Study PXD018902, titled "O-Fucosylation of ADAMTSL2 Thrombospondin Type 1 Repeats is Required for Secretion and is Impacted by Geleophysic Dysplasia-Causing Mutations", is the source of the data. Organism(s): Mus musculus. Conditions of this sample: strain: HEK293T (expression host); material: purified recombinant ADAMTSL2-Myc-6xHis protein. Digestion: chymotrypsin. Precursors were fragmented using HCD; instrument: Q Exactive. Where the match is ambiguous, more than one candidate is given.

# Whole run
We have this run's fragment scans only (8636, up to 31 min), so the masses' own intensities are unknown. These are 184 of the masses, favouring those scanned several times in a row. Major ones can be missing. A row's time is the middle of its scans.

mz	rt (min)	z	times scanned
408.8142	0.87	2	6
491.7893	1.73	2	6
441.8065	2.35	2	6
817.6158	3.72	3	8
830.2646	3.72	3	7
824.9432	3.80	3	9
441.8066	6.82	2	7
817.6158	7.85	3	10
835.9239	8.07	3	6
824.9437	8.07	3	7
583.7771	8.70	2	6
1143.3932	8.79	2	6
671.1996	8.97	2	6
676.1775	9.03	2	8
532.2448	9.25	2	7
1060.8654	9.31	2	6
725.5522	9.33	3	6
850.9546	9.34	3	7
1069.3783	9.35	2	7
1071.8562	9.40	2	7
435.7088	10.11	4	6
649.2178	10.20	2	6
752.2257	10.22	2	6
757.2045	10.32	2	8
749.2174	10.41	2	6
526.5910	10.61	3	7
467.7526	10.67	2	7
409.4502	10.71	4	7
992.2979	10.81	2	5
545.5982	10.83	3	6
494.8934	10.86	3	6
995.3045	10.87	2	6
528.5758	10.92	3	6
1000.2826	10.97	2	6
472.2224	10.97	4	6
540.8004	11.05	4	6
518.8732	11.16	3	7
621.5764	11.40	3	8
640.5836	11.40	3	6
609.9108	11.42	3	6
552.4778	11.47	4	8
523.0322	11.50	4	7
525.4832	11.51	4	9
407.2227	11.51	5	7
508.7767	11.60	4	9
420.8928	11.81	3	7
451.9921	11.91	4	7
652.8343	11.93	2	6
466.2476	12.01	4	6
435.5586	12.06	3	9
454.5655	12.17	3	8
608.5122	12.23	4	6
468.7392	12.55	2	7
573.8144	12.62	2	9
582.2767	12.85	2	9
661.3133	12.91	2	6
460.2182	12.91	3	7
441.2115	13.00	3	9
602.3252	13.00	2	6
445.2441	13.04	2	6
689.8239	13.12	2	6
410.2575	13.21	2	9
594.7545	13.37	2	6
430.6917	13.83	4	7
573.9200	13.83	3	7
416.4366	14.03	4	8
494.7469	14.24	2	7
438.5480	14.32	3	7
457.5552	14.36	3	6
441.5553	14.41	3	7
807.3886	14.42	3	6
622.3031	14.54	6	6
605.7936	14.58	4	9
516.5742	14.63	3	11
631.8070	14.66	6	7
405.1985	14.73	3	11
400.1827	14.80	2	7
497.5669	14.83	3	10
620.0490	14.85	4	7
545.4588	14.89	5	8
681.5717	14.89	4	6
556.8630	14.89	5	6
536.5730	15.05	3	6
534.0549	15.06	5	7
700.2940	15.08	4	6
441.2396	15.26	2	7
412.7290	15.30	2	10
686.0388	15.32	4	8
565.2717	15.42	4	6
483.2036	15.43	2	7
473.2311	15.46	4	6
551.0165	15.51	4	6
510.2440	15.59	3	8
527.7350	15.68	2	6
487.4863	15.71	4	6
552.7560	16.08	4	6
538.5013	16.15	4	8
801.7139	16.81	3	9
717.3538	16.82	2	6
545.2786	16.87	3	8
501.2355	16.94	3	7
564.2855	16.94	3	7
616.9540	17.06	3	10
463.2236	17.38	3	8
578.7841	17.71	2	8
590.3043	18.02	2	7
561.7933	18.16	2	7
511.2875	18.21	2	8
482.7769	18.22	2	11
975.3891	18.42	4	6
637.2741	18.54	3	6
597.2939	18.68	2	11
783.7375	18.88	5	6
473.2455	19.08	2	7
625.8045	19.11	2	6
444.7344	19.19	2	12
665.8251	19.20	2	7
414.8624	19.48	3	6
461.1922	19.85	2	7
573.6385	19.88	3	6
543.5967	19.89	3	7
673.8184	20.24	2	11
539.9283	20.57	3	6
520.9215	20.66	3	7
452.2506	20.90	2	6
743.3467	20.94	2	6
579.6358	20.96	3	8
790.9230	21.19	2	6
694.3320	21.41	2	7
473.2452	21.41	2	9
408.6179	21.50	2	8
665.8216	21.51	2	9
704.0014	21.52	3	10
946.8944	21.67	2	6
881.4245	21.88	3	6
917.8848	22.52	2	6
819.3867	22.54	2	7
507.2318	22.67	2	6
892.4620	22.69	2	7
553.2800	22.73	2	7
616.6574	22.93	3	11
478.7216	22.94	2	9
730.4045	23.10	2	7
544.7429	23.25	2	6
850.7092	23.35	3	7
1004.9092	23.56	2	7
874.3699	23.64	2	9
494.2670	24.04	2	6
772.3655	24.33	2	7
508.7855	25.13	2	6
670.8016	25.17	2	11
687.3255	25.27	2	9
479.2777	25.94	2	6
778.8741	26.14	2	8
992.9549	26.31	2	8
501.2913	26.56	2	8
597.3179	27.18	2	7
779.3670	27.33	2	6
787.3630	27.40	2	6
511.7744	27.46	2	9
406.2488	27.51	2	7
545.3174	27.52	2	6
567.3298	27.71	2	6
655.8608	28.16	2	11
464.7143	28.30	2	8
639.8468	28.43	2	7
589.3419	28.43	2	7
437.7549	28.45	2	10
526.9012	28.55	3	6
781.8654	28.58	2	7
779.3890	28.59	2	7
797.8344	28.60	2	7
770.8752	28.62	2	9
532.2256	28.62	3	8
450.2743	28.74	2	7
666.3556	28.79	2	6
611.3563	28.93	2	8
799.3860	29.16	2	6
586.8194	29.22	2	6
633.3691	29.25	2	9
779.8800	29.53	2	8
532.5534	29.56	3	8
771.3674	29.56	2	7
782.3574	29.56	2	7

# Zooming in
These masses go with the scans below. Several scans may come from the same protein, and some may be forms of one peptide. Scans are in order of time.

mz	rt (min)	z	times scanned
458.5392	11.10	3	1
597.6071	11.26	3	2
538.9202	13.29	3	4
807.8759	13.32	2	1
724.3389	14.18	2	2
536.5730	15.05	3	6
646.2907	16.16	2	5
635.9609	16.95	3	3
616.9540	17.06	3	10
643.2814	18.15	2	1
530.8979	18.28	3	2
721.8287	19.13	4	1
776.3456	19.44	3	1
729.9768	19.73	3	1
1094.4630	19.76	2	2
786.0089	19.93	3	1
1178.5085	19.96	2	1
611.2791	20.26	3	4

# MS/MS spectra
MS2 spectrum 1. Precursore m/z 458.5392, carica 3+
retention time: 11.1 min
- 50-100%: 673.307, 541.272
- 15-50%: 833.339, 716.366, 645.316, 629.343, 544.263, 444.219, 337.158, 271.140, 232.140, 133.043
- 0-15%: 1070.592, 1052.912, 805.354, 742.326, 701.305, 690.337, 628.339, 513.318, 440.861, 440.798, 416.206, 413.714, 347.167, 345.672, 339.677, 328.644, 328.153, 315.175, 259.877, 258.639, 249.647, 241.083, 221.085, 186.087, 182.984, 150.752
Interpreted peaks: 133.043 = a1+, 232.140 = y2+, 271.140 = y5++, 328.153 = b5-H2O++, 328.644 = b5-NH3++, 337.158 = b5++, 347.167 = y3+, 416.206 = b3+, 444.219 = y4+, 541.272 = y5+, 544.263 = b4+, 645.316 = a5+, 673.307 = b5+, 701.305 = y6+, 833.339 = b6+
Suggested sequence: C(+57.02)RVQEC(+57.02)PPDGR
Chance of being right: 99%

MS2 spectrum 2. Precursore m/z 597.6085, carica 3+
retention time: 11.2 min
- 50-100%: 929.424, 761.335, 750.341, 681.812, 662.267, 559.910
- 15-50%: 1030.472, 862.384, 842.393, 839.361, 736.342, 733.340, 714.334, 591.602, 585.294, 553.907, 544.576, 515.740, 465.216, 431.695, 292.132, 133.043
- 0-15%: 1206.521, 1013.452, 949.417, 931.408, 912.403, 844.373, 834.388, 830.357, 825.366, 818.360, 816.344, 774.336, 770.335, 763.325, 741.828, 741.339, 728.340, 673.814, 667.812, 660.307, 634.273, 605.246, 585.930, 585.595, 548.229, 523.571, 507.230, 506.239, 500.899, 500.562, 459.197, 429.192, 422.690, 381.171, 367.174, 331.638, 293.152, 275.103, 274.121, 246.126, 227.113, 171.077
Interpreted peaks: 133.043 = imm. C(cam), 227.113 = b2-NH3+, 274.121 = y2-H2O+, 292.132 = y2+, 293.152 = y4++, 331.638 = b7++, 381.171 = b8++, 422.690 = b9-H2O++, 429.192 = y3+, 431.695 = b9++, 465.216 = y7++, 507.230 = y8-NH3++, 515.740 = y8++, 548.229 = b5+, 585.294 = y4+, 591.602 = precursor-H2O+++, 605.246 = b6+, 634.273 = a7+, 662.267 = b7+, 681.812 = b13++, 714.334 = y5+, 733.340 = a8+, 741.339 = b14-H2O++, 741.828 = b14-NH3++, 750.341 = b14++, 761.335 = b8+, 774.336 = y14++, 825.366 = y6-NH3+, 830.357 = b15++, 834.388 = a9+, 842.393 = y6+, 844.373 = b9-H2O+, 862.384 = b9+, 912.403 = y7-NH3+, 929.424 = y7+, 931.408 = b10-H2O+, 949.417 = b10+, 1013.452 = y8-NH3+, 1030.472 = y8+, 1206.521 = b12+
Suggested sequence: SRSC(+57.02)GGGVTSQERHC(+57.02)L
Chance of being right: 90%

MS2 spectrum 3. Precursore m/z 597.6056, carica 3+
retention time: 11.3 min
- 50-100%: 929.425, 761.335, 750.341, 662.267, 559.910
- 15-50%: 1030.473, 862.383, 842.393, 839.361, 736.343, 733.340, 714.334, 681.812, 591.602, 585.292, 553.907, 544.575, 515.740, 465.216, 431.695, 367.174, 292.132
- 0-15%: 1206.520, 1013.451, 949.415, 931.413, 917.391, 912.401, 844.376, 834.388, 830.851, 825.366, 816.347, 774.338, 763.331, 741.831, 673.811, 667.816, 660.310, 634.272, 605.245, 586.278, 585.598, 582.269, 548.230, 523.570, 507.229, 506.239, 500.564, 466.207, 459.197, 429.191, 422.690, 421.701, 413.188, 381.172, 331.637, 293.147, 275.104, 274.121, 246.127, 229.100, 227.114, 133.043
The same precursor as scan 2 and at about the same time. Shared peaks include scan 2's y4++, y5+, y6+, y7+, y7++, y8+, y8++ and y14++.
Interpreted peaks: 133.043 = imm. C(cam), 227.114 = b2-NH3+, 274.121 = y2-H2O+, 292.132 = y2+, 293.147 = y4++, 331.637 = b7++, 381.172 = b8++, 413.188 = y6-NH3++, 421.701 = y6++, 422.690 = b9-H2O++, 429.191 = y3+, 431.695 = b9++, 465.216 = y7++, 466.207 = b10-H2O++, 507.229 = y8-NH3++, 515.740 = y8++, 548.230 = b5+, 585.292 = y4+, 591.602 = precursor-H2O+++, 605.245 = b6+, 634.272 = a7+, 662.267 = b7+, 681.812 = b13++, 714.334 = y5+, 733.340 = a8+, 741.831 = b14-NH3++, 750.341 = b14++, 761.335 = b8+, 774.338 = y14++, 825.366 = y6-NH3+, 834.388 = a9+, 842.393 = y6+, 844.376 = b9-H2O+, 862.383 = b9+, 912.401 = y7-NH3+, 929.425 = y7+, 949.415 = b10+, 1013.451 = y8-NH3+, 1030.473 = y8+, 1206.520 = b12+
Suggested sequence: SRSC(+57.02)GGGVTSQERHC(+57.02)L
Chance of being right: 99%

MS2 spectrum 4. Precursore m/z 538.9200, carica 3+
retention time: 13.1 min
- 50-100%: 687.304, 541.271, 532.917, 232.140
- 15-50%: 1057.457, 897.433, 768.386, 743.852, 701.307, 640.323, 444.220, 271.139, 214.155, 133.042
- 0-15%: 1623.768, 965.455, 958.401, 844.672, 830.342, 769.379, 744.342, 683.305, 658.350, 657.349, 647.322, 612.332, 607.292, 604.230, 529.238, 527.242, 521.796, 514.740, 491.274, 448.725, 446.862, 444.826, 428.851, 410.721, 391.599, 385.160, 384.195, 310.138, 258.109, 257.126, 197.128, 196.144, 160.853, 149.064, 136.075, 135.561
Relative to scan 1, the neutral mass is about 241.14 Da heavier. Shared peaks include scan 1's y2+, y4+, y5+, y5++ and y6+. Shifted by that mass: scan 1's b3+ to 657.349 (b5+ here).
Interpreted peaks: 133.042 = imm. C(cam), 214.155 = a2+, 232.140 = y2+, 258.109 = internal-QE, 271.139 = y5++, 310.138 = internal-PPD, 384.195 = b6-H2O++, 444.220 = y4+, 448.725 = b7-H2O++, 529.238 = y9++, 532.917 = precursor-H2O+++, 541.271 = y5+, 607.292 = y10++, 640.323 = b5-NH3+, 657.349 = b5+, 687.304 = y11++, 701.307 = y6+, 743.852 = y12++, 768.386 = b6-NH3+, 830.342 = y7+, 897.433 = b7-NH3+, 958.401 = y8+, 1057.457 = y9+
Suggested sequence: QLC(+57.02)RVQEC(+57.02)PPDGR
Chance of being right: 99%

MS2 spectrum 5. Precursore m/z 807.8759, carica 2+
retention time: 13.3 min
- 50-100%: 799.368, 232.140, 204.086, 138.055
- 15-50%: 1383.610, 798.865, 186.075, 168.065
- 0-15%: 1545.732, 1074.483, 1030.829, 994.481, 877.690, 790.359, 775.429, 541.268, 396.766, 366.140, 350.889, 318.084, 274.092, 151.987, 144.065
Against scan 1, this peptide measures about 241.14 Da heavier. The peaks in common include scan 1's y2+ and y5+. Moved by the same mass: scan 1's b6+ to 1074.483 (b8+ here).
Interpreted peaks: 232.140 = y2+, 541.268 = y5+, 798.865 = precursor-H2O++, 799.368 = precursor-NH3++, 1074.483 = b8+, 1383.610 = b11+
Suggested sequence: QLC(+57.02)RVQEC(+57.02)PPDGR
Chance of being right: 60%

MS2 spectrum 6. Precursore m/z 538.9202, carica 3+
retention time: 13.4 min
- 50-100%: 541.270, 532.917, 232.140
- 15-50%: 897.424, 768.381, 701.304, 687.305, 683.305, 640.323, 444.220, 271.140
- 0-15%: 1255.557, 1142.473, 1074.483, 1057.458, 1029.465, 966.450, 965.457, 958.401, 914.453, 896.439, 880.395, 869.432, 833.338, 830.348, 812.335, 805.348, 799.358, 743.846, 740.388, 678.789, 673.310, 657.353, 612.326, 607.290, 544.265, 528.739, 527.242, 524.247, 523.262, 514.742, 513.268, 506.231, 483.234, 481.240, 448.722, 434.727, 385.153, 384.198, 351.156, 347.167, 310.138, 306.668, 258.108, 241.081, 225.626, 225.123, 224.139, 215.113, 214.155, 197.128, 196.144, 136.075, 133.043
The same precursor as scan 4 and at about the same time. The peaks in common include scan 4's y5+, y5++, y6+, y7+, y8+, y10++, y11++ and y12++.
Interpreted peaks: 133.043 = imm. C(cam), 214.155 = a2+, 215.113 = y2-NH3+, 224.139 = b2-H2O+, 225.123 = b2-NH3+, 232.140 = y2+, 258.108 = internal-QE, 271.140 = y5++, 310.138 = internal-PPD, 347.167 = y3+, 351.156 = y6++, 384.198 = b6-H2O++, 385.153 = b3-NH3+, 444.220 = y4+, 448.722 = b7-H2O++, 523.262 = y5-H2O+, 524.247 = y5-NH3+, 528.739 = b8-H2O++, 532.917 = precursor-H2O+++, 541.270 = y5+, 544.265 = internal-C(+57.02)RVQ, 607.290 = y10++, 640.323 = b5-NH3+, 657.353 = b5+, 678.789 = y11-NH3++, 687.305 = y11++, 701.304 = y6+, 743.846 = y12++, 768.381 = b6-NH3+, 812.335 = y7-H2O+, 830.348 = y7+, 896.439 = b7-H2O+, 897.424 = b7-NH3+, 914.453 = b7+, 958.401 = y8+, 1074.483 = b8+
Suggested sequence: QLC(+57.02)RVQEC(+57.02)PPDGR
Chance of being right: 99%

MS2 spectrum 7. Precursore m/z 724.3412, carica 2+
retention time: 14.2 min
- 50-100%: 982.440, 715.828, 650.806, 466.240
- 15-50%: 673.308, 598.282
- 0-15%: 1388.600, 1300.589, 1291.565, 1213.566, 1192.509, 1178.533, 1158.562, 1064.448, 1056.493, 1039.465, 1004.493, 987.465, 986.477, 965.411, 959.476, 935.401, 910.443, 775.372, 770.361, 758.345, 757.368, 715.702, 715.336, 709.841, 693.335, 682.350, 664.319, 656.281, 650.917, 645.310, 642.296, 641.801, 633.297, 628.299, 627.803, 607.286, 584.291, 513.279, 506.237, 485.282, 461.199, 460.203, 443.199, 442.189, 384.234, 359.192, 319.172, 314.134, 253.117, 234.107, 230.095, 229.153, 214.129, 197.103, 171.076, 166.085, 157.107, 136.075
Interpreted peaks: 166.085 = y1+, 214.129 = internal-GR, 253.117 = y2+, 384.234 = b3+, 466.240 = y4+, 485.282 = a4+, 513.279 = b4+, 598.282 = b10++, 641.801 = b11++, 645.310 = a5+, 656.281 = b5-NH3+, 673.308 = b5+, 715.336 = precursor-H2O++, 715.828 = precursor-NH3++, 757.368 = y7-H2O+, 758.345 = y7-NH3+, 770.361 = b6+, 775.372 = y7+, 935.401 = y8+, 965.411 = b8-NH3+, 982.440 = b8+, 1039.465 = b9+, 1064.448 = y9+, 1178.533 = b10-NH3+, 1192.509 = y10+, 1291.565 = y11+
Suggested sequence: RVQEC(+57.02)PPDGRSF
Chance of being right: 99%

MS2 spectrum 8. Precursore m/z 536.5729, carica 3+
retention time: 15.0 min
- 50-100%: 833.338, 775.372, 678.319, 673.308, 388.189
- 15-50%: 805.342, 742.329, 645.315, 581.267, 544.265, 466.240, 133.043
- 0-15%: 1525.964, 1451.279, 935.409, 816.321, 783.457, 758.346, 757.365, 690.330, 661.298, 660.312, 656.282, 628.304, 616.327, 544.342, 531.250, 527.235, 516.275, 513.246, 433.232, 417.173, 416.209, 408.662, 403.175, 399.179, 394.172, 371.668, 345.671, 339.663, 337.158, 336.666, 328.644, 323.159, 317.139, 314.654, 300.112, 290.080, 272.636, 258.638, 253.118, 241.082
Compared with scan 7, this peptide measures about 160.03 Da heavier. Shared peaks include scan 7's y2+, y4+, y7+ and y8+. Moved by the same mass: that scan's b3+ to 544.265 (b4+ here), b4+ to 673.308 (b5+ here), b5+ to 833.338 (b6+ here).
Interpreted peaks: 133.043 = a1+, 253.118 = y2+, 272.636 = b4++, 290.080 = internal-EC(+57.02), 300.112 = b2-NH3+, 317.139 = b2+, 328.644 = b5-NH3++, 337.158 = b5++, 339.663 = y6++, 388.189 = y7++, 399.179 = b3-NH3+, 408.662 = b6-NH3++, 416.209 = b3+, 417.173 = b6++, 466.240 = y4+, 527.235 = b4-NH3+, 544.265 = b4+, 581.267 = y5+, 645.315 = a5+, 656.282 = b5-NH3+, 660.312 = y6-H2O+, 661.298 = y6-NH3+, 673.308 = b5+, 678.319 = y6+, 757.365 = y7-H2O+, 758.346 = y7-NH3+, 775.372 = y7+, 805.342 = a6+, 833.338 = b6+, 935.409 = y8+
Suggested sequence: C(+57.02)RVQEC(+57.02)PPDGRSF
Chance of being right: 99%

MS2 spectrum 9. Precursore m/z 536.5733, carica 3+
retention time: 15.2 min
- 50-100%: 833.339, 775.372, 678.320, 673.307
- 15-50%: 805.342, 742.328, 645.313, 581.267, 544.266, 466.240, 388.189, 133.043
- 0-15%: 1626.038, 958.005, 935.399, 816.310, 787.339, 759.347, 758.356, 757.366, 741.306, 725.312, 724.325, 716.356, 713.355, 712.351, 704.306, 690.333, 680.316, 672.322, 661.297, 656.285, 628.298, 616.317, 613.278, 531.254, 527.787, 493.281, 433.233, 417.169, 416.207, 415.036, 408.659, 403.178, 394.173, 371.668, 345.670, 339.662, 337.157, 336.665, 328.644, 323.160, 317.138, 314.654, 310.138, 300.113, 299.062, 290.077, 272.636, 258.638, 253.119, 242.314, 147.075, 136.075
The same precursor as scan 8 and at about the same time. Recurring here: that scan's y2+, y4+, y5+, y6+, y6++, y7+, y7++ and y8+.
Interpreted peaks: 133.043 = a1+, 253.119 = y2+, 272.636 = b4++, 300.113 = b2-NH3+, 310.138 = internal-PPD, 317.138 = b2+, 328.644 = b5-NH3++, 337.157 = b5++, 339.662 = y6++, 388.189 = y7++, 408.659 = b6-NH3++, 416.207 = b3+, 417.169 = b6++, 466.240 = y4+, 544.266 = b4+, 581.267 = y5+, 645.313 = a5+, 656.285 = b5-NH3+, 661.297 = y6-NH3+, 673.307 = b5+, 678.320 = y6+, 757.366 = y7-H2O+, 775.372 = y7+, 805.342 = a6+, 816.310 = b6-NH3+, 833.339 = b6+, 935.399 = y8+
Suggested sequence: C(+57.02)RVQEC(+57.02)PPDGRSF
Chance of being right: 99%

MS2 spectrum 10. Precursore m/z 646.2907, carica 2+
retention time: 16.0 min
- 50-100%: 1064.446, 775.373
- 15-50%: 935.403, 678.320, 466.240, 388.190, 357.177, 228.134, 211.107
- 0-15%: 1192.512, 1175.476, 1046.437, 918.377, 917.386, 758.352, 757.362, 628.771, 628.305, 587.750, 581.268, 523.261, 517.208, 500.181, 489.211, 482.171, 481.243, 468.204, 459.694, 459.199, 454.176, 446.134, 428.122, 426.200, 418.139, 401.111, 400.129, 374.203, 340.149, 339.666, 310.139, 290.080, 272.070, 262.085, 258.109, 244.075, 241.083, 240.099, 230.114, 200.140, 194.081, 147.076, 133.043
Compared with scan 7, this peptide measures about 156.10 Da lighter. Recurring here: that scan's y4+, y7+, y8+, y9+ and y10+. Moved by the same mass: that scan's b3+ to 228.134 (b2+ here), b4+ to 357.177 (b3+ here), b5+ to 517.208 (b4+ here).
Interpreted peaks: 133.043 = imm. C(cam), 200.140 = a2+, 211.107 = b2-NH3+, 228.134 = b2+, 230.114 = internal-QE-CO, 240.099 = internal-QE-H2O, 258.109 = internal-QE, 262.085 = internal-EC(+57.02)-CO, 272.070 = internal-EC(+57.02)-H2O, 290.080 = internal-EC(+57.02), 310.139 = internal-PPD, 339.666 = y6++, 340.149 = b3-NH3+, 357.177 = b3+, 388.190 = y7++, 400.129 = internal-QEC(+57.02)-H2O, 418.139 = internal-QEC(+57.02), 459.199 = y8-H2O++, 459.694 = y8-NH3++, 466.240 = y4+, 468.204 = y8++, 489.211 = a4+, 500.181 = b4-NH3+, 517.208 = b4+, 523.261 = internal-PPDGR, 581.268 = y5+, 587.750 = y10-H2O++, 678.320 = y6+, 757.362 = y7-H2O+, 758.352 = y7-NH3+, 775.373 = y7+, 917.386 = y8-H2O+, 918.377 = y8-NH3+, 935.403 = y8+, 1046.437 = y9-H2O+, 1064.446 = y9+, 1175.476 = y10-NH3+, 1192.512 = y10+
Suggested sequence: VQEC(+57.02)PPDGRSF
Chance of being right: 99%

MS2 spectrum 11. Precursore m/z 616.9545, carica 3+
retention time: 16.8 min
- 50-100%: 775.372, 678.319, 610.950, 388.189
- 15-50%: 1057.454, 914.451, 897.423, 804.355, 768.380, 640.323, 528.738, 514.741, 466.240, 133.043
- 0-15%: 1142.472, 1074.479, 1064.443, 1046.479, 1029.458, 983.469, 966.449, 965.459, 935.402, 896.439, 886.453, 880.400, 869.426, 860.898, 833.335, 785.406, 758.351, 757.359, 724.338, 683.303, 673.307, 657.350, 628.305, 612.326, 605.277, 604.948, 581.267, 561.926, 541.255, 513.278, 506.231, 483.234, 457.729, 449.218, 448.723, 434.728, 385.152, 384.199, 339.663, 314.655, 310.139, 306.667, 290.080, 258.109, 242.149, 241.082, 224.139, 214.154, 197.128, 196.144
Compared with scan 6, the neutral mass is about 234.10 Da heavier. Recurring here: that scan's b5+, b7+ and b8+. Moved by the same mass, divided by the ion's charge: that scan's y2+ to 466.240 (y4+ here), y3+ to 581.267 (y5+ here), y4+ to 678.319 (y6+ here), y5+ to 775.372 (y7+ here), y5++ to 388.189 (y7++ here).
Interpreted peaks: 133.043 = imm. C(cam), 214.154 = a2+, 224.139 = b2-H2O+, 242.149 = b2+, 258.109 = internal-QE, 290.080 = internal-EC(+57.02), 310.139 = internal-PPD, 339.663 = y6++, 384.199 = b6-H2O++, 385.152 = b3-NH3+, 388.189 = y7++, 448.723 = b7-H2O++, 457.729 = b7++, 466.240 = y4+, 513.278 = internal-RVQE, 528.738 = b8-H2O++, 541.255 = b4-NH3+, 581.267 = y5+, 610.950 = precursor-H2O+++, 640.323 = b5-NH3+, 657.350 = b5+, 678.319 = y6+, 683.303 = b11-H2O++, 724.338 = y12++, 757.359 = y7-H2O+, 758.351 = y7-NH3+, 768.380 = b6-NH3+, 775.372 = y7+, 785.406 = b6+, 804.355 = y13++, 860.898 = y14++, 886.453 = a7+, 896.439 = b7-H2O+, 897.423 = b7-NH3+, 914.451 = b7+, 935.402 = y8+, 1046.479 = a8+, 1057.454 = b8-NH3+, 1064.443 = y9+, 1074.479 = b8+
Suggested sequence: QLC(+57.02)RVQEC(+57.02)PPDGRSF
Chance of being right: 99%

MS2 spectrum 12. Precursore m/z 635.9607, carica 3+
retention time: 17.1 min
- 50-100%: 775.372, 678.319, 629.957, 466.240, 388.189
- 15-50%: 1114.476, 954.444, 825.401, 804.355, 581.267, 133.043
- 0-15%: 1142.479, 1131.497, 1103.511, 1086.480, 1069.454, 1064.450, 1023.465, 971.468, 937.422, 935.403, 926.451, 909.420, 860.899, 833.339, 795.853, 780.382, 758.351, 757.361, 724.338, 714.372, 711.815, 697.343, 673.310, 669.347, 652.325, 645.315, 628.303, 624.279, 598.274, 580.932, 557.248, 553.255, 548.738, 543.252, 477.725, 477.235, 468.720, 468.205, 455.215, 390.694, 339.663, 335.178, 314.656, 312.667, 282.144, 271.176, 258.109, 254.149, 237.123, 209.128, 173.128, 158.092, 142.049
Interpreted peaks: 133.043 = imm. C(cam), 158.092 = a1+, 258.109 = internal-QE, 271.176 = a2+, 282.144 = b2-NH3+, 339.663 = y6++, 388.189 = y7++, 466.240 = y4+, 468.205 = y8++, 477.235 = b7-H2O++, 477.725 = b7-NH3++, 557.248 = b8-H2O++, 581.267 = y5+, 598.274 = b4-NH3+, 629.957 = precursor-H2O+++, 678.319 = y6+, 697.343 = b5-NH3+, 711.815 = b11-H2O++, 714.372 = b5+, 724.338 = y12++, 757.361 = y7-H2O+, 758.351 = y7-NH3+, 775.372 = y7+, 804.355 = y13++, 825.401 = b6-NH3+, 860.899 = y14++, 935.403 = y8+, 954.444 = b7-NH3+, 971.468 = b7+, 1064.450 = y9+, 1103.511 = a8+, 1114.476 = b8-NH3+, 1131.497 = b8+
Suggested sequence: (+57.02)-QLC(+57.02)RVQEC(+57.02)PPDGRSF
Chance of being right: 35%

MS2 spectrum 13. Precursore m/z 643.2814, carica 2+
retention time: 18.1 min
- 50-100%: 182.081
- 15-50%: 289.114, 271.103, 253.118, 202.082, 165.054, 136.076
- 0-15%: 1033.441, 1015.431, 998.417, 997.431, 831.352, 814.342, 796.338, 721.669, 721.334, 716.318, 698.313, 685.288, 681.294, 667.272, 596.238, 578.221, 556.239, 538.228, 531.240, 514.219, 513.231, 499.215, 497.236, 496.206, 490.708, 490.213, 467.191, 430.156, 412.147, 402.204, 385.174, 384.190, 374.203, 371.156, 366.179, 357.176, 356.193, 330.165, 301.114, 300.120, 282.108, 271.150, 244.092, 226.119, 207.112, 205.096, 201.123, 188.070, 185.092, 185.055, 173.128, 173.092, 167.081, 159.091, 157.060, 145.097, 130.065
Interpreted peaks: 136.076 = imm. Y, 145.097 = internal-TA-CO, 173.092 = internal-TA, 173.128 = internal-SL-CO, 182.081 = y1+, 185.055 = b2-NH3+, 201.123 = internal-SL, 202.082 = b2+, 244.092 = internal-EGG, 253.118 = y2+, 271.103 = b3-H2O+, 289.114 = b3+, 301.114 = internal-GGAD, 330.165 = internal-SLE, 357.176 = internal-LEGG, 384.190 = b4-H2O+, 385.174 = b4-NH3+, 513.231 = b5-H2O+, 514.219 = b5-NH3+, 531.240 = b5+, 698.313 = b8-H2O+, 716.318 = b8+, 831.352 = b9+, 1015.431 = b11-H2O+, 1033.441 = b11+
Suggested sequence: SNSLEGGADTTAY
Chance of being right: 99%

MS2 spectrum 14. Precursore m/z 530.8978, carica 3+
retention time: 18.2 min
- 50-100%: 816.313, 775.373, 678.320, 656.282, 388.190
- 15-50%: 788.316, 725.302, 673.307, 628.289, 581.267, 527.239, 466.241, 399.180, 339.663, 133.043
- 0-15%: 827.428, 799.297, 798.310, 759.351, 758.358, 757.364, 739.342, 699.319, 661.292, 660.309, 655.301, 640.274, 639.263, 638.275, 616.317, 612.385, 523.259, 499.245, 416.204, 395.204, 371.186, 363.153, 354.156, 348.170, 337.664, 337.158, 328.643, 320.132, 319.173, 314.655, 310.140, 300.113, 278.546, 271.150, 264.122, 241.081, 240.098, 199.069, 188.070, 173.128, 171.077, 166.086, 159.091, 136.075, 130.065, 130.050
Relative to scan 8, this peptide measures about 17.03 Da lighter. The peaks in common include scan 8's y4+, y5+, y6+, y6++, y7+ and y7++. Shifted by that mass, divided by the ion's charge: scan 8's b2+ to 300.113, b3+ to 399.180, b4+ to 527.239, b4++ to 264.122, b5+ to 656.282.
Interpreted peaks: 133.043 = imm. C(cam), 166.086 = y1+, 264.122 = b4++, 300.113 = b2+, 310.140 = internal-PPD, 320.132 = b5-NH3++, 328.643 = b5++, 339.663 = y6++, 371.186 = a3+, 388.190 = y7++, 399.180 = b3+, 466.241 = y4+, 499.245 = a4+, 523.259 = internal-PPDGR, 527.239 = b4+, 581.267 = y5+, 628.289 = a5+, 638.275 = b5-H2O+, 656.282 = b5+, 660.309 = y6-H2O+, 661.292 = y6-NH3+, 678.320 = y6+, 757.364 = y7-H2O+, 775.373 = y7+, 788.316 = a6+, 816.313 = b6+
Suggested sequence: C(+39.99)RVQEC(+57.02)PPDGRSF
Chance of being right: 75%

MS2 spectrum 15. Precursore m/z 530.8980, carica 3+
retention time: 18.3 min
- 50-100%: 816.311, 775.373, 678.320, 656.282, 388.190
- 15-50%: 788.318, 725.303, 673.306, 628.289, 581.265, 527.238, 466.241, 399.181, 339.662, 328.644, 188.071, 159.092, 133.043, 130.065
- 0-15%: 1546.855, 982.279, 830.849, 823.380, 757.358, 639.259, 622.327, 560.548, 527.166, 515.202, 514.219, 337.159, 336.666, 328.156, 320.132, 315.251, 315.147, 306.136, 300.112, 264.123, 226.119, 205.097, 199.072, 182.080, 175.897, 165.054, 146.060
Against scan 8, this peptide measures about 17.02 Da lighter. Recurring here: that scan's y4+, y5+, y6+, y6++, y7+ and y7++. Shifted by that mass, divided by the ion's charge: scan 8's b2+ to 300.112, b3+ to 399.181, b4+ to 527.238, b4++ to 264.123, b5+ to 656.282.
Interpreted peaks: 133.043 = imm. C(cam), 264.123 = b4++, 300.112 = b2+, 320.132 = b5-NH3++, 328.644 = b5++, 339.662 = y6++, 388.190 = y7++, 399.181 = b3+, 466.241 = y4+, 527.238 = b4+, 581.265 = y5+, 628.289 = a5+, 639.259 = b5-NH3+, 656.282 = b5+, 678.320 = y6+, 757.358 = y7-H2O+, 775.373 = y7+, 788.318 = a6+, 816.311 = b6+
Suggested sequence: C(+39.99)RVQEC(+57.02)PPDGRSF
Chance of being right: 75%

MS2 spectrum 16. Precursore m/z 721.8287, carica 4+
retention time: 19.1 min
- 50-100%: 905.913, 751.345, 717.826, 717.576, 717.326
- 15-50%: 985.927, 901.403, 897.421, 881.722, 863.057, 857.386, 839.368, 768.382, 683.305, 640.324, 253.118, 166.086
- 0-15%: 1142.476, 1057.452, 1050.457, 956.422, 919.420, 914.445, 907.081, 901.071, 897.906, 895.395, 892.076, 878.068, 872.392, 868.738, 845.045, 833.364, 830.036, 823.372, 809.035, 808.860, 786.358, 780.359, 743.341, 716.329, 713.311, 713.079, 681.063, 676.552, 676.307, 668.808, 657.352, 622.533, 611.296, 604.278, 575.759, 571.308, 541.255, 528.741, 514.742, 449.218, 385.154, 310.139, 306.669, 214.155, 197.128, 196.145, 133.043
Relative to scan 11, the neutral mass is about 1035.44 Da heavier. Recurring here: that scan's b5+ and b7+. Moved by the same mass, divided by the ion's charge: scan 11's y6++ to 857.386 (y14++ here), y7++ to 905.913 (y15++ here).
Interpreted peaks: 133.043 = imm. C(cam), 166.086 = y1+, 214.155 = a2+, 253.118 = y2+, 310.139 = internal-PPD, 385.154 = b3-NH3+, 449.218 = b7-NH3++, 528.741 = b8-H2O++, 541.255 = b4-NH3+, 604.278 = y15+++, 640.324 = b5-NH3+, 657.352 = b5+, 683.305 = b11-H2O++, 717.326 = precursor-H2O++++, 717.576 = precursor-NH3++++, 717.826 = precursor-NH3++++ iso1, 751.345 = y12++, 768.382 = b6-NH3+, 808.860 = y13++, 845.045 = b20+++, 857.386 = y14++, 878.068 = b21+++, 881.722 = y21+++, 897.421 = b7-NH3+, 905.913 = y15++, 907.081 = b22+++, 914.445 = b7+, 919.420 = y22+++, 985.927 = y16++, 1050.457 = y17++, 1057.452 = b8-NH3+
Suggested sequence: QLC(+57.02)RVQEC(+57.02)PPDGRSFREEQC(+57.02)VSF
Chance of being right: 99%

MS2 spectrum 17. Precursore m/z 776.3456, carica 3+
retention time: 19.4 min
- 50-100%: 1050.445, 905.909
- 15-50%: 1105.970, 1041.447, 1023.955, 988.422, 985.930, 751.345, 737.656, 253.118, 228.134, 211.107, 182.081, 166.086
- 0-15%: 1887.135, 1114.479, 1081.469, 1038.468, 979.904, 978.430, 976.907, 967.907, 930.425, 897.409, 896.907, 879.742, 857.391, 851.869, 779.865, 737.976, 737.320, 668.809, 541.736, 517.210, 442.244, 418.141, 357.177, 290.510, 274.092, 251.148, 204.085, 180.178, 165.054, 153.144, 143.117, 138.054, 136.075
Relative to scan 16, the neutral mass is about 557.27 Da lighter. Recurring here: scan 16's y1+, y2+, y12++, y14++, y15++, y16++ and y17++. Moved by the same mass: that scan's b7+ to 357.177 (b3+ here).
Interpreted peaks: 166.086 = y1+, 211.107 = b2-NH3+, 228.134 = b2+, 253.118 = y2+, 357.177 = b3+, 418.141 = internal-QEC(+57.02), 517.210 = b4+, 751.345 = y12++, 779.865 = b13++, 857.391 = y14++, 896.907 = y15-H2O++, 897.409 = y15-NH3++, 905.909 = y15++, 976.907 = y16-H2O++, 979.904 = b16-NH3++, 985.930 = y16++, 988.422 = b16++, 1041.447 = y17-H2O++, 1050.445 = y17++, 1081.469 = b18++, 1105.970 = y18-NH3++, 1114.479 = y18++
Suggested sequence: VQEC(+57.02)PPDGRSFREEQC(+57.02)VSF
Chance of being right: 99%

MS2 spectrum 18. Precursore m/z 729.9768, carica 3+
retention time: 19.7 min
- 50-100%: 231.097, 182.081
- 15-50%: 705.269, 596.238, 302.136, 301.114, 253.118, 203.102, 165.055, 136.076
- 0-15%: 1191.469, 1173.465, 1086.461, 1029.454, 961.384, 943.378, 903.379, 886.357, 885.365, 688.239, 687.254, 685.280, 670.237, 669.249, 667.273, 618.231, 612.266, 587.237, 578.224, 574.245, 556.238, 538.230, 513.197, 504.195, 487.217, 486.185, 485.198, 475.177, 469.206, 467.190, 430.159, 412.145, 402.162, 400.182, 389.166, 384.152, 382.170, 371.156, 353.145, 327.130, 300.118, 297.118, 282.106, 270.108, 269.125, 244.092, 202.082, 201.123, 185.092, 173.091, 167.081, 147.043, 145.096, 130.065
Against scan 13, this peptide measures about 902.36 Da heavier. Shared peaks include scan 13's y1+ and y2+. Shifted by that mass: scan 13's b3+ to 1191.469 (b12+ here).
Interpreted peaks: 136.076 = imm. Y, 145.096 = internal-TA-CO, 167.081 = internal-SP-H2O, 173.091 = internal-TA, 182.081 = y1+, 185.092 = internal-SP, 201.123 = internal-SL, 202.082 = internal-NS, 203.102 = a2+, 231.097 = b2+, 244.092 = internal-EGG, 253.118 = y2+, 301.114 = internal-GGAD, 302.136 = b3+, 371.156 = b4-H2O+, 389.166 = b4+, 400.182 = internal-NSPT, 486.185 = b5-H2O+, 487.217 = internal-PTSNS, 504.195 = b5+, 618.231 = b6+, 687.254 = b7-H2O+, 688.239 = b7-NH3+, 705.269 = b7+, 885.365 = b9-H2O+, 903.379 = b9+, 1173.465 = b12-H2O+, 1191.469 = b12+
Suggested sequence: TEASDNSPTSNSLEGGADTTAY
Chance of being right: 90%

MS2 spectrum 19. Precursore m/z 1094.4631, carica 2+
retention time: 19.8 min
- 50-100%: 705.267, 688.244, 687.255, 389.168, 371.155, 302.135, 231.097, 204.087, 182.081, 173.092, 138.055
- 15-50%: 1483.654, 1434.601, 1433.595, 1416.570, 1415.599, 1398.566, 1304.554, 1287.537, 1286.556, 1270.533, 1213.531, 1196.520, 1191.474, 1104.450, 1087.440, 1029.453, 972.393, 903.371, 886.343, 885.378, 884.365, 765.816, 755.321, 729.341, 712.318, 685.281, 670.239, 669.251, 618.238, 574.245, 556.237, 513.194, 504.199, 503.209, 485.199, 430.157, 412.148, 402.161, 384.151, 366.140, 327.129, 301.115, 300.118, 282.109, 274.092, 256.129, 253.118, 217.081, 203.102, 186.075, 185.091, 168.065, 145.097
Same neutral mass as scan 18, in a different charge state and at about the same time. Recurring here: that scan's b4+, b5+, b6+, b7+, b9+, b12+, y1+ and y2+.
Interpreted peaks: 145.097 = internal-TA-CO, 173.092 = internal-TA, 182.081 = y1+, 185.091 = internal-SP, 203.102 = a2+, 217.081 = internal-DT, 231.097 = b2+, 253.118 = y2+, 301.115 = internal-GGAD, 302.135 = b3+, 371.155 = b4-H2O+, 389.168 = b4+, 504.199 = b5+, 618.238 = b6+, 687.255 = b7-H2O+, 688.244 = b7-NH3+, 705.267 = b7+, 755.321 = y8+, 884.365 = y9+, 886.343 = b9-NH3+, 903.371 = b9+, 972.393 = b10-H2O+, 1104.450 = b11+, 1191.474 = b12+, 1286.556 = b13-H2O+, 1287.537 = b13-NH3+, 1304.554 = b13+, 1415.599 = b14-H2O+, 1416.570 = b14-NH3+, 1433.595 = b14+, 1434.601 = b14+ iso1, 1483.654 = y15+
Suggested sequence: TEASDNSPTSNSLEGGADTTAY
Chance of being right: 99%

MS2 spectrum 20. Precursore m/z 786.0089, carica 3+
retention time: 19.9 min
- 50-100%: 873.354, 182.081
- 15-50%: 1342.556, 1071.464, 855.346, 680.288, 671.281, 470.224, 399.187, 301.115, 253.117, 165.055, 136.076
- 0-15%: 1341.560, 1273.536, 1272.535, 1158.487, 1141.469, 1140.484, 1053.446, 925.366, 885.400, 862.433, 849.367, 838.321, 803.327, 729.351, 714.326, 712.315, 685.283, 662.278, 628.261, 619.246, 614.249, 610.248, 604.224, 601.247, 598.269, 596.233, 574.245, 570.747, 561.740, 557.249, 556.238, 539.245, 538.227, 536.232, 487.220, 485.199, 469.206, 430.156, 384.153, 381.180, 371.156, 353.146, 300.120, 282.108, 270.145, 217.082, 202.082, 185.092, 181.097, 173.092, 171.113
Compared with scan 19, this peptide measures about 168.09 Da heavier. The peaks in common include that scan's y1+ and y2+. Shifted by that mass: that scan's b2+ to 399.187 (b4+ here), b3+ to 470.224 (b5+ here), b4+ to 557.249 (b6+ here), b7+ to 873.354 (b9+ here), b9+ to 1071.464 (b11+ here).
Interpreted peaks: 136.076 = imm. Y, 173.092 = internal-TA, 182.081 = y1+, 185.092 = internal-SP, 202.082 = internal-NS, 217.082 = internal-DT, 253.117 = y2+, 270.145 = b3+, 301.115 = internal-GGAD, 381.180 = b4-H2O+, 399.187 = b4+, 470.224 = b5+, 539.245 = b6-H2O+, 557.249 = b6+, 601.247 = internal-PTEASD, 680.288 = y7-H2O+, 855.346 = b9-H2O+, 873.354 = b9+, 1053.446 = b11-H2O+, 1071.464 = b11+, 1140.484 = b12-H2O+, 1141.469 = b12-NH3+, 1158.487 = b12+, 1272.535 = b13+, 1273.536 = b13+ iso1, 1341.560 = b14-H2O+, 1342.556 = b14-NH3+
Suggested sequence: APTEASDNSPTSNSLEGGADTTAY
Chance of being right: 90%

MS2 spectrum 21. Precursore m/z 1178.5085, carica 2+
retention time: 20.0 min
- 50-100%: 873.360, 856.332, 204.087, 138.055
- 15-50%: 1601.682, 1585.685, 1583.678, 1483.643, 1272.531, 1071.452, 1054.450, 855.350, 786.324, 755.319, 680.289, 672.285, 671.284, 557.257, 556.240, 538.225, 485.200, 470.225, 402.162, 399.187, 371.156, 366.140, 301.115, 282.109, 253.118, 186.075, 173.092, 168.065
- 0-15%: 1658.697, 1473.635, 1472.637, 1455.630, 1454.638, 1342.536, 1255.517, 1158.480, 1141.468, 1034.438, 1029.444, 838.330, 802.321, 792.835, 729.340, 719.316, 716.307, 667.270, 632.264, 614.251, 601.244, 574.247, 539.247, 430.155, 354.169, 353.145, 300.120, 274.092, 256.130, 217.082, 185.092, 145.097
Same neutral mass as scan 20, at another charge and at about the same time. The peaks in common include scan 20's b4+, b5+, b6+, b9+, b11+, b12+, b13+ and y2+.
Interpreted peaks: 145.097 = internal-TA-CO, 173.092 = internal-TA, 185.092 = internal-SP, 217.082 = internal-DT, 253.118 = y2+, 301.115 = internal-GGAD, 354.169 = y3+, 399.187 = b4+, 470.225 = b5+, 539.247 = b6-H2O+, 557.257 = b6+, 601.244 = internal-PTEASD, 672.285 = b7+, 680.289 = y7-H2O+, 755.319 = y8+, 786.324 = b8+, 855.350 = b9-H2O+, 856.332 = b9-NH3+, 873.360 = b9+, 1054.450 = b11-NH3+, 1071.452 = b11+, 1141.468 = b12-NH3+, 1158.480 = b12+, 1255.517 = b13-NH3+, 1272.531 = b13+, 1342.536 = b14-NH3+, 1454.638 = b15-H2O+, 1455.630 = b15-NH3+, 1472.637 = b15+, 1473.635 = b15+ iso1, 1483.643 = y15+, 1583.678 = b16-H2O+, 1601.682 = b16+, 1658.697 = b17+
Suggested sequence: APTEASDNSPTSNSLEGGADTTAY
Chance of being right: 99%

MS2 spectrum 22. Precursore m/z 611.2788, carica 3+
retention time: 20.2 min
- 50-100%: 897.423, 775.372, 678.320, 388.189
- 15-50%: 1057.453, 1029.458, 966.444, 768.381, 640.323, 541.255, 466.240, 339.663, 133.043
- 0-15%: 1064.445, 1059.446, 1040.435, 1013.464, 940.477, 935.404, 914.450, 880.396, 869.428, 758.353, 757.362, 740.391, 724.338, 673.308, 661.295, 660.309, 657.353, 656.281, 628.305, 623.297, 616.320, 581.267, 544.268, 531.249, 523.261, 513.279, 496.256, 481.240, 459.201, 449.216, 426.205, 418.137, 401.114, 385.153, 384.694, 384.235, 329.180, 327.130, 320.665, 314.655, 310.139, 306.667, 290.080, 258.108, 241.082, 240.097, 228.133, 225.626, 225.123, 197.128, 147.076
Against scan 11, this peptide measures about 17.03 Da lighter. Shared peaks include scan 11's y5+, y6+, y6++, y7+, y7++, y8+, y9+ and y12++. Shifted by that mass, divided by the ion's charge: that scan's b2+ to 225.123, b5+ to 640.323, b6+ to 768.381, b7+ to 897.423, b7++ to 449.216.
Interpreted peaks: 133.043 = imm. C(cam), 197.128 = a2+, 225.123 = b2+, 228.133 = internal-VQ, 240.097 = internal-QE-H2O, 258.108 = internal-QE, 290.080 = internal-EC(+57.02), 310.139 = internal-PPD, 320.665 = b5++, 339.663 = y6++, 384.235 = internal-RVQ, 384.694 = b6++, 385.153 = b3+, 388.189 = y7++, 418.137 = internal-QEC(+57.02), 426.205 = internal-PDGR, 449.216 = b7++, 459.201 = y8-H2O++, 466.240 = y4+, 513.279 = internal-RVQE, 523.261 = internal-PPDGR, 541.255 = b4+, 544.268 = internal-C(+57.02)RVQ, 581.267 = y5+, 623.297 = b5-NH3+, 640.323 = b5+, 660.309 = y6-H2O+, 661.295 = y6-NH3+, 678.320 = y6+, 724.338 = y12++, 740.391 = a6+, 757.362 = y7-H2O+, 758.353 = y7-NH3+, 768.381 = b6+, 775.372 = y7+, 869.428 = a7+, 880.396 = b7-NH3+, 897.423 = b7+, 935.404 = y8+, 1029.458 = a8+, 1040.435 = b8-NH3+, 1057.453 = b8+, 1064.445 = y9+
Suggested sequence: (-17.03)-QLC(+57.02)RVQEC(+57.02)PPDGRSF
Chance of being right: 99%

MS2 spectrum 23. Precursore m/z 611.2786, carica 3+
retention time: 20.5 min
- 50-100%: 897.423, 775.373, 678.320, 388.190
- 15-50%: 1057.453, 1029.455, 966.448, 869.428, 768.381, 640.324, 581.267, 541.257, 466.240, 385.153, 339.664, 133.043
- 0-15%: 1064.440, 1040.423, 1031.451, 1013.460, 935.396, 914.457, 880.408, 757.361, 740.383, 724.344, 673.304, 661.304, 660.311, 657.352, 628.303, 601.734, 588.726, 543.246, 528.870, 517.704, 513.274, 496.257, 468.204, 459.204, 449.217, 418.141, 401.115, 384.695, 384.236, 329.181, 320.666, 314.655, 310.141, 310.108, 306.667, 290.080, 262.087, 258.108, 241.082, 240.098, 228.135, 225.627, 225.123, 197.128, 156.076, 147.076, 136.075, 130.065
Same precursor as scan 22 and at about the same time. The peaks in common include that scan's y5+, y6+, y6++, y7+, y7++, y8+, y9+ and y12++.
Interpreted peaks: 133.043 = imm. C(cam), 197.128 = a2+, 225.123 = b2+, 228.135 = internal-VQ, 240.098 = internal-QE-H2O, 258.108 = internal-QE, 262.087 = internal-EC(+57.02)-CO, 290.080 = internal-EC(+57.02), 310.141 = internal-PPD, 320.666 = b5++, 339.664 = y6++, 384.236 = internal-RVQ, 384.695 = b6++, 385.153 = b3+, 388.190 = y7++, 418.141 = internal-QEC(+57.02), 449.217 = b7++, 459.204 = y8-H2O++, 466.240 = y4+, 468.204 = y8++, 513.274 = internal-RVQE, 541.257 = b4+, 581.267 = y5+, 640.324 = b5+, 660.311 = y6-H2O+, 678.320 = y6+, 724.344 = y12++, 740.383 = a6+, 757.361 = y7-H2O+, 768.381 = b6+, 775.373 = y7+, 869.428 = a7+, 897.423 = b7+, 935.396 = y8+, 1029.455 = a8+, 1040.423 = b8-NH3+, 1057.453 = b8+, 1064.440 = y9+
Suggested sequence: (-17.03)-QLC(+57.02)RVQEC(+57.02)PPDGRSF
Chance of being right: 99%

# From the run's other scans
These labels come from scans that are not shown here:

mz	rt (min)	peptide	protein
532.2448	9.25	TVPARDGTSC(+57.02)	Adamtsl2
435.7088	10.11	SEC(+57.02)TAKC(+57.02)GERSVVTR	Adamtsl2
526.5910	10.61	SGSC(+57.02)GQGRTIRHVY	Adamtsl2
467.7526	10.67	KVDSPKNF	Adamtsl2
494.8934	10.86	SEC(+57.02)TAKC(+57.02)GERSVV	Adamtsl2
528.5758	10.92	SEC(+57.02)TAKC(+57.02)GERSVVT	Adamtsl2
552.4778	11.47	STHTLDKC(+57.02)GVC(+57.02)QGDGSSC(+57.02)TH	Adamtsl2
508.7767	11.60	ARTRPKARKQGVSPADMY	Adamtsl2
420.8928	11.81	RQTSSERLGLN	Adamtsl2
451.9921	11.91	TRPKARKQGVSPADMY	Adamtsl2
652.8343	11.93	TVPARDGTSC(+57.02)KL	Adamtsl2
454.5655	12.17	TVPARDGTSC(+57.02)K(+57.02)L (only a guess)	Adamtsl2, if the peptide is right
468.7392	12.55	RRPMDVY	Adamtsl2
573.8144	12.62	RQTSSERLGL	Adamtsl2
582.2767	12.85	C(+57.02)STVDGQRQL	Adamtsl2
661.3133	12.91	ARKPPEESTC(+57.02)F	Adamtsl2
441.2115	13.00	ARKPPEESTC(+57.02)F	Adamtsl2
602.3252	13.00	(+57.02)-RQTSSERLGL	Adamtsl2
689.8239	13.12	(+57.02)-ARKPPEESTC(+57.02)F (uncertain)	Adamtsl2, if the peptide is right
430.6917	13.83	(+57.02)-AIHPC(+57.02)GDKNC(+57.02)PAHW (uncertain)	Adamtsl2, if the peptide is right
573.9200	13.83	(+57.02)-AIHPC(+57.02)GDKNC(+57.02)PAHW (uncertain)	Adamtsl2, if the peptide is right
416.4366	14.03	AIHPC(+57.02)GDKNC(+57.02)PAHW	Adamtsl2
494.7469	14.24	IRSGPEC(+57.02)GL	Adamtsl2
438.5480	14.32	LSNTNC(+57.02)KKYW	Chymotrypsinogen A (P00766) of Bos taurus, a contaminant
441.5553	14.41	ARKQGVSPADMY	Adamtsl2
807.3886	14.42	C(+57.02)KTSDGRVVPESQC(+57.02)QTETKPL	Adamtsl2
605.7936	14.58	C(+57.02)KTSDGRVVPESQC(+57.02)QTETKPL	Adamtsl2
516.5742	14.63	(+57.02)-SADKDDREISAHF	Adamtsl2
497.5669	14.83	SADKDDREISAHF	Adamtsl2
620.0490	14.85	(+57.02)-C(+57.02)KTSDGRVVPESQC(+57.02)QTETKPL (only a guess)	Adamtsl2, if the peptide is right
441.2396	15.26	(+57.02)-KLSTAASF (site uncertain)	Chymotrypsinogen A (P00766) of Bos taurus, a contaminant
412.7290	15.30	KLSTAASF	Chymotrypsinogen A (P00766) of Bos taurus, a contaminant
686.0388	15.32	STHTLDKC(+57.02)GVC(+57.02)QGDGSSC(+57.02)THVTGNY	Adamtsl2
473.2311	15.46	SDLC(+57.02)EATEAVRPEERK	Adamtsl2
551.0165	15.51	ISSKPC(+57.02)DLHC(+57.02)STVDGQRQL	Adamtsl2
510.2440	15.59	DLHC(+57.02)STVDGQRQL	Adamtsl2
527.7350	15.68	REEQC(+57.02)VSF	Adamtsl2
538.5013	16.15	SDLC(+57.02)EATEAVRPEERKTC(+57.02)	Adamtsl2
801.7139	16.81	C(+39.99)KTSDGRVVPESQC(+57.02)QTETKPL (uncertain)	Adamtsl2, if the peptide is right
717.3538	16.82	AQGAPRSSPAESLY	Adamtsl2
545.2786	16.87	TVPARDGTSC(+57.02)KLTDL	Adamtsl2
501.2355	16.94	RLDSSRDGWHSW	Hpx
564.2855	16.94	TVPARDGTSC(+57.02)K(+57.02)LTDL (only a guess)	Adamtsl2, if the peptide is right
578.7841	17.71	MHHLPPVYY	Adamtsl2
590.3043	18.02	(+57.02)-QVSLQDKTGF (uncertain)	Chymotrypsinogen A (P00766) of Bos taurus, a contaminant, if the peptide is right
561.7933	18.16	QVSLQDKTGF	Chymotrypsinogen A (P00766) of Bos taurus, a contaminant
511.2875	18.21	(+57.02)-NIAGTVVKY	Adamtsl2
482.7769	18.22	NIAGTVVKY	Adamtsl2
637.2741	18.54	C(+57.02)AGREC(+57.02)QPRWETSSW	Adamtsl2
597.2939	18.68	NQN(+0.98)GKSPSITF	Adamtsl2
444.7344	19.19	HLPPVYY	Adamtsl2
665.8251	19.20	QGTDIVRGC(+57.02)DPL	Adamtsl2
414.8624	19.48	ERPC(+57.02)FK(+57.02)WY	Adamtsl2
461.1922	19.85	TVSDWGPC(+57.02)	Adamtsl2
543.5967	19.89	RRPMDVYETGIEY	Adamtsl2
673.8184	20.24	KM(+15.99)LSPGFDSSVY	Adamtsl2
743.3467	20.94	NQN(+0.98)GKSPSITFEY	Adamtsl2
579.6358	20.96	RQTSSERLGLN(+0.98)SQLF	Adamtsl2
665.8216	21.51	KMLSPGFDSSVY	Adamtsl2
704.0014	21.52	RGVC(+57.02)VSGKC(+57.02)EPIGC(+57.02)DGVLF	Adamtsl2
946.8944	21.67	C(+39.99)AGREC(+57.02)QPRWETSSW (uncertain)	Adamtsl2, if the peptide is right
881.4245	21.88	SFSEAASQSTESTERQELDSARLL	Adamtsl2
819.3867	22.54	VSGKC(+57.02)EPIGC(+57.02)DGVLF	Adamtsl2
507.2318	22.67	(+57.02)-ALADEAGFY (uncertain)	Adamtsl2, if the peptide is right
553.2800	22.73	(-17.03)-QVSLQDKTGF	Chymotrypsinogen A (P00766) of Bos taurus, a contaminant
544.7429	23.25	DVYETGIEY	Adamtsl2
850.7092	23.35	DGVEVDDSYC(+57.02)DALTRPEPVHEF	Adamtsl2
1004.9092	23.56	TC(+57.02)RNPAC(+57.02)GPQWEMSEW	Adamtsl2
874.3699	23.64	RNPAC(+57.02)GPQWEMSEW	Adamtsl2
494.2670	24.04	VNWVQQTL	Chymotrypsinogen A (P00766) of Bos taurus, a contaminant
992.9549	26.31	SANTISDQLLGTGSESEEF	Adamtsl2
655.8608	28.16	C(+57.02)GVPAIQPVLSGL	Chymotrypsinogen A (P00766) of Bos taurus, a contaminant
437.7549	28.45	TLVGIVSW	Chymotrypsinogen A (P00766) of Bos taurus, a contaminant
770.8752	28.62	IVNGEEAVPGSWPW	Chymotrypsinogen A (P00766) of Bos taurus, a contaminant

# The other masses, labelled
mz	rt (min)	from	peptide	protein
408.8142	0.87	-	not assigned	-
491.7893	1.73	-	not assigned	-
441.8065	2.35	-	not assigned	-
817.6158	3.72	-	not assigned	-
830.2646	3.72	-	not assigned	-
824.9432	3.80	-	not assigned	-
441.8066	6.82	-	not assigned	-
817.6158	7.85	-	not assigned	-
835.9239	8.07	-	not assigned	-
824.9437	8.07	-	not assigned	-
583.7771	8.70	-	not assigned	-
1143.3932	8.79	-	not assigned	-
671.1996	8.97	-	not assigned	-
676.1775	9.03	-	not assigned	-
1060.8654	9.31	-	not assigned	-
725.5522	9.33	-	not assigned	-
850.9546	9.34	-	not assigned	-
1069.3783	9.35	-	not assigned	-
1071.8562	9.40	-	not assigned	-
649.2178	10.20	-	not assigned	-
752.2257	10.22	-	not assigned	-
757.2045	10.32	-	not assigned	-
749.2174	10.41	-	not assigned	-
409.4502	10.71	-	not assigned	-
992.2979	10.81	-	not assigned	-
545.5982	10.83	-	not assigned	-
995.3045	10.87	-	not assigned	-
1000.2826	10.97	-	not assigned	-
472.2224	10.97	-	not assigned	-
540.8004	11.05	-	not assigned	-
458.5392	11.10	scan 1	C(+57.02)RVQEC(+57.02)PPDGR	Adamtsl2
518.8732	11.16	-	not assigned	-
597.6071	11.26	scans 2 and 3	SRSC(+57.02)GGGVTSQERHC(+57.02)L	Adamtsl2
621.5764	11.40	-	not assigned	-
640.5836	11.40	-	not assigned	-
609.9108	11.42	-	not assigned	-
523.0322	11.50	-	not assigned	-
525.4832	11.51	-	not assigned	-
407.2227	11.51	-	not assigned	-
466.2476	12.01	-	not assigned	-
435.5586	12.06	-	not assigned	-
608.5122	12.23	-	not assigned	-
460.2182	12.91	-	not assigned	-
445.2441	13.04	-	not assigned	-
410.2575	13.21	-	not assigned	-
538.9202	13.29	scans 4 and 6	QLC(+57.02)RVQEC(+57.02)PPDGR	Adamtsl2
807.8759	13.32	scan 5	QLC(+57.02)RVQEC(+57.02)PPDGR (uncertain)	Adamtsl2, if the peptide is right
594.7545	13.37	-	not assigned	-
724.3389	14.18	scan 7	RVQEC(+57.02)PPDGRSF	Adamtsl2
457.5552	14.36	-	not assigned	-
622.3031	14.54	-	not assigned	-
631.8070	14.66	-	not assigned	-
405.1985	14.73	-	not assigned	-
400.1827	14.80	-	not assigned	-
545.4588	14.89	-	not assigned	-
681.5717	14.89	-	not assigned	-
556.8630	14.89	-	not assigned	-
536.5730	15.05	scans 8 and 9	C(+57.02)RVQEC(+57.02)PPDGRSF	Adamtsl2
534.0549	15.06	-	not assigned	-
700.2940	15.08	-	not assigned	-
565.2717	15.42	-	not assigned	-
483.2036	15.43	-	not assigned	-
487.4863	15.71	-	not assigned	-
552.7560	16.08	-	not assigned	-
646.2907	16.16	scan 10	VQEC(+57.02)PPDGRSF	Adamtsl2
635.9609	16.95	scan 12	(+57.02)-QLC(+57.02)RVQEC(+57.02)PPDGRSF (only a guess)	Adamtsl2, if the peptide is right
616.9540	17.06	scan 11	QLC(+57.02)RVQEC(+57.02)PPDGRSF	Adamtsl2
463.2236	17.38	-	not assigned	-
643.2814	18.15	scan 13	SNSLEGGADTTAY	Adamtsl2
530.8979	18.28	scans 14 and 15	C(+39.99)RVQEC(+57.02)PPDGRSF (uncertain)	Adamtsl2, if the peptide is right
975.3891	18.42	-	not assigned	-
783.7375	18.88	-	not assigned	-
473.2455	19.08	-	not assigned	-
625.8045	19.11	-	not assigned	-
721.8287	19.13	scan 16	QLC(+57.02)RVQEC(+57.02)PPDGRSFREEQC(+57.02)VSF	Adamtsl2
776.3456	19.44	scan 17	VQEC(+57.02)PPDGRSFREEQC(+57.02)VSF	Adamtsl2
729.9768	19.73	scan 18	TEASDNSPTSNSLEGGADTTAY	Adamtsl2
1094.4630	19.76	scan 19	TEASDNSPTSNSLEGGADTTAY	Adamtsl2
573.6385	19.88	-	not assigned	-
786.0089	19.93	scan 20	APTEASDNSPTSNSLEGGADTTAY	Adamtsl2
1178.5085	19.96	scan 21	APTEASDNSPTSNSLEGGADTTAY	Adamtsl2
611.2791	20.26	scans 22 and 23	(-17.03)-QLC(+57.02)RVQEC(+57.02)PPDGRSF	Adamtsl2
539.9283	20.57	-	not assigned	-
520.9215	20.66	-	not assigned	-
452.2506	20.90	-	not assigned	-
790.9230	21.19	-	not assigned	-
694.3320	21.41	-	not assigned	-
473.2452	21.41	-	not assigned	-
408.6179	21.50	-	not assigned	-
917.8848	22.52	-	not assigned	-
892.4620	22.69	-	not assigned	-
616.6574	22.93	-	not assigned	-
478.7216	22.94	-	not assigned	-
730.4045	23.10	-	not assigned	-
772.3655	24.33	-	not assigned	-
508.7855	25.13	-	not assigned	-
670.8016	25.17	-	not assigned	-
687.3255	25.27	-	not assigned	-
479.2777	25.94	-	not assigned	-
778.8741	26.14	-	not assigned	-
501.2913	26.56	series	likely a PEG-type polymer or detergent, in a series with steps of C2H4O	-
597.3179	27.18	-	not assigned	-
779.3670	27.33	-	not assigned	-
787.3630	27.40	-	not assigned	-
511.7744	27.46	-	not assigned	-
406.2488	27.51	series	likely a PEG-type polymer or detergent, in a series with steps of C2H4O	-
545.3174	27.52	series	likely a PEG-type polymer or detergent, in a series with steps of C2H4O	-
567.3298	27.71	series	likely a PEG-type polymer or detergent, in a series with steps of C2H4O	-
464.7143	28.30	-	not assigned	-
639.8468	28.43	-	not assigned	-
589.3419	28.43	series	likely a PEG-type polymer or detergent, in a series with steps of C2H4O	-
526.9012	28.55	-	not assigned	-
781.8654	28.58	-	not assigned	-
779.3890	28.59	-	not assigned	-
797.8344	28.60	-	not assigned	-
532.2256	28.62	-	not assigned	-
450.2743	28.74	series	likely a PEG-type polymer or detergent, in a series with steps of C2H4O	-
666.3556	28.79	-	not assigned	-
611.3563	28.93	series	likely a PEG-type polymer or detergent, in a series with steps of C2H4O	-
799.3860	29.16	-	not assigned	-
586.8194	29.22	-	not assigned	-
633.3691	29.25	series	likely a PEG-type polymer or detergent, in a series with steps of C2H4O	-
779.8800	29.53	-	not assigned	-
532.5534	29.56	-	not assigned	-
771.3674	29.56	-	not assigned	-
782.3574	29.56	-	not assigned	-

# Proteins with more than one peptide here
- Scans 1, 2, 3, 4, 6, 7, 8, 9, 10, 11, 13, 16, 17, 18, 19, 20, 21, 22 and 23: 12 peptides of ADAMTS-like protein 2 (Adamtsl2, Q7TSK7). These scans cover residues 25-48, 60-75 and 98-120 of its 957 residues. Scans 5, 12, 14 and 15 may belong here too.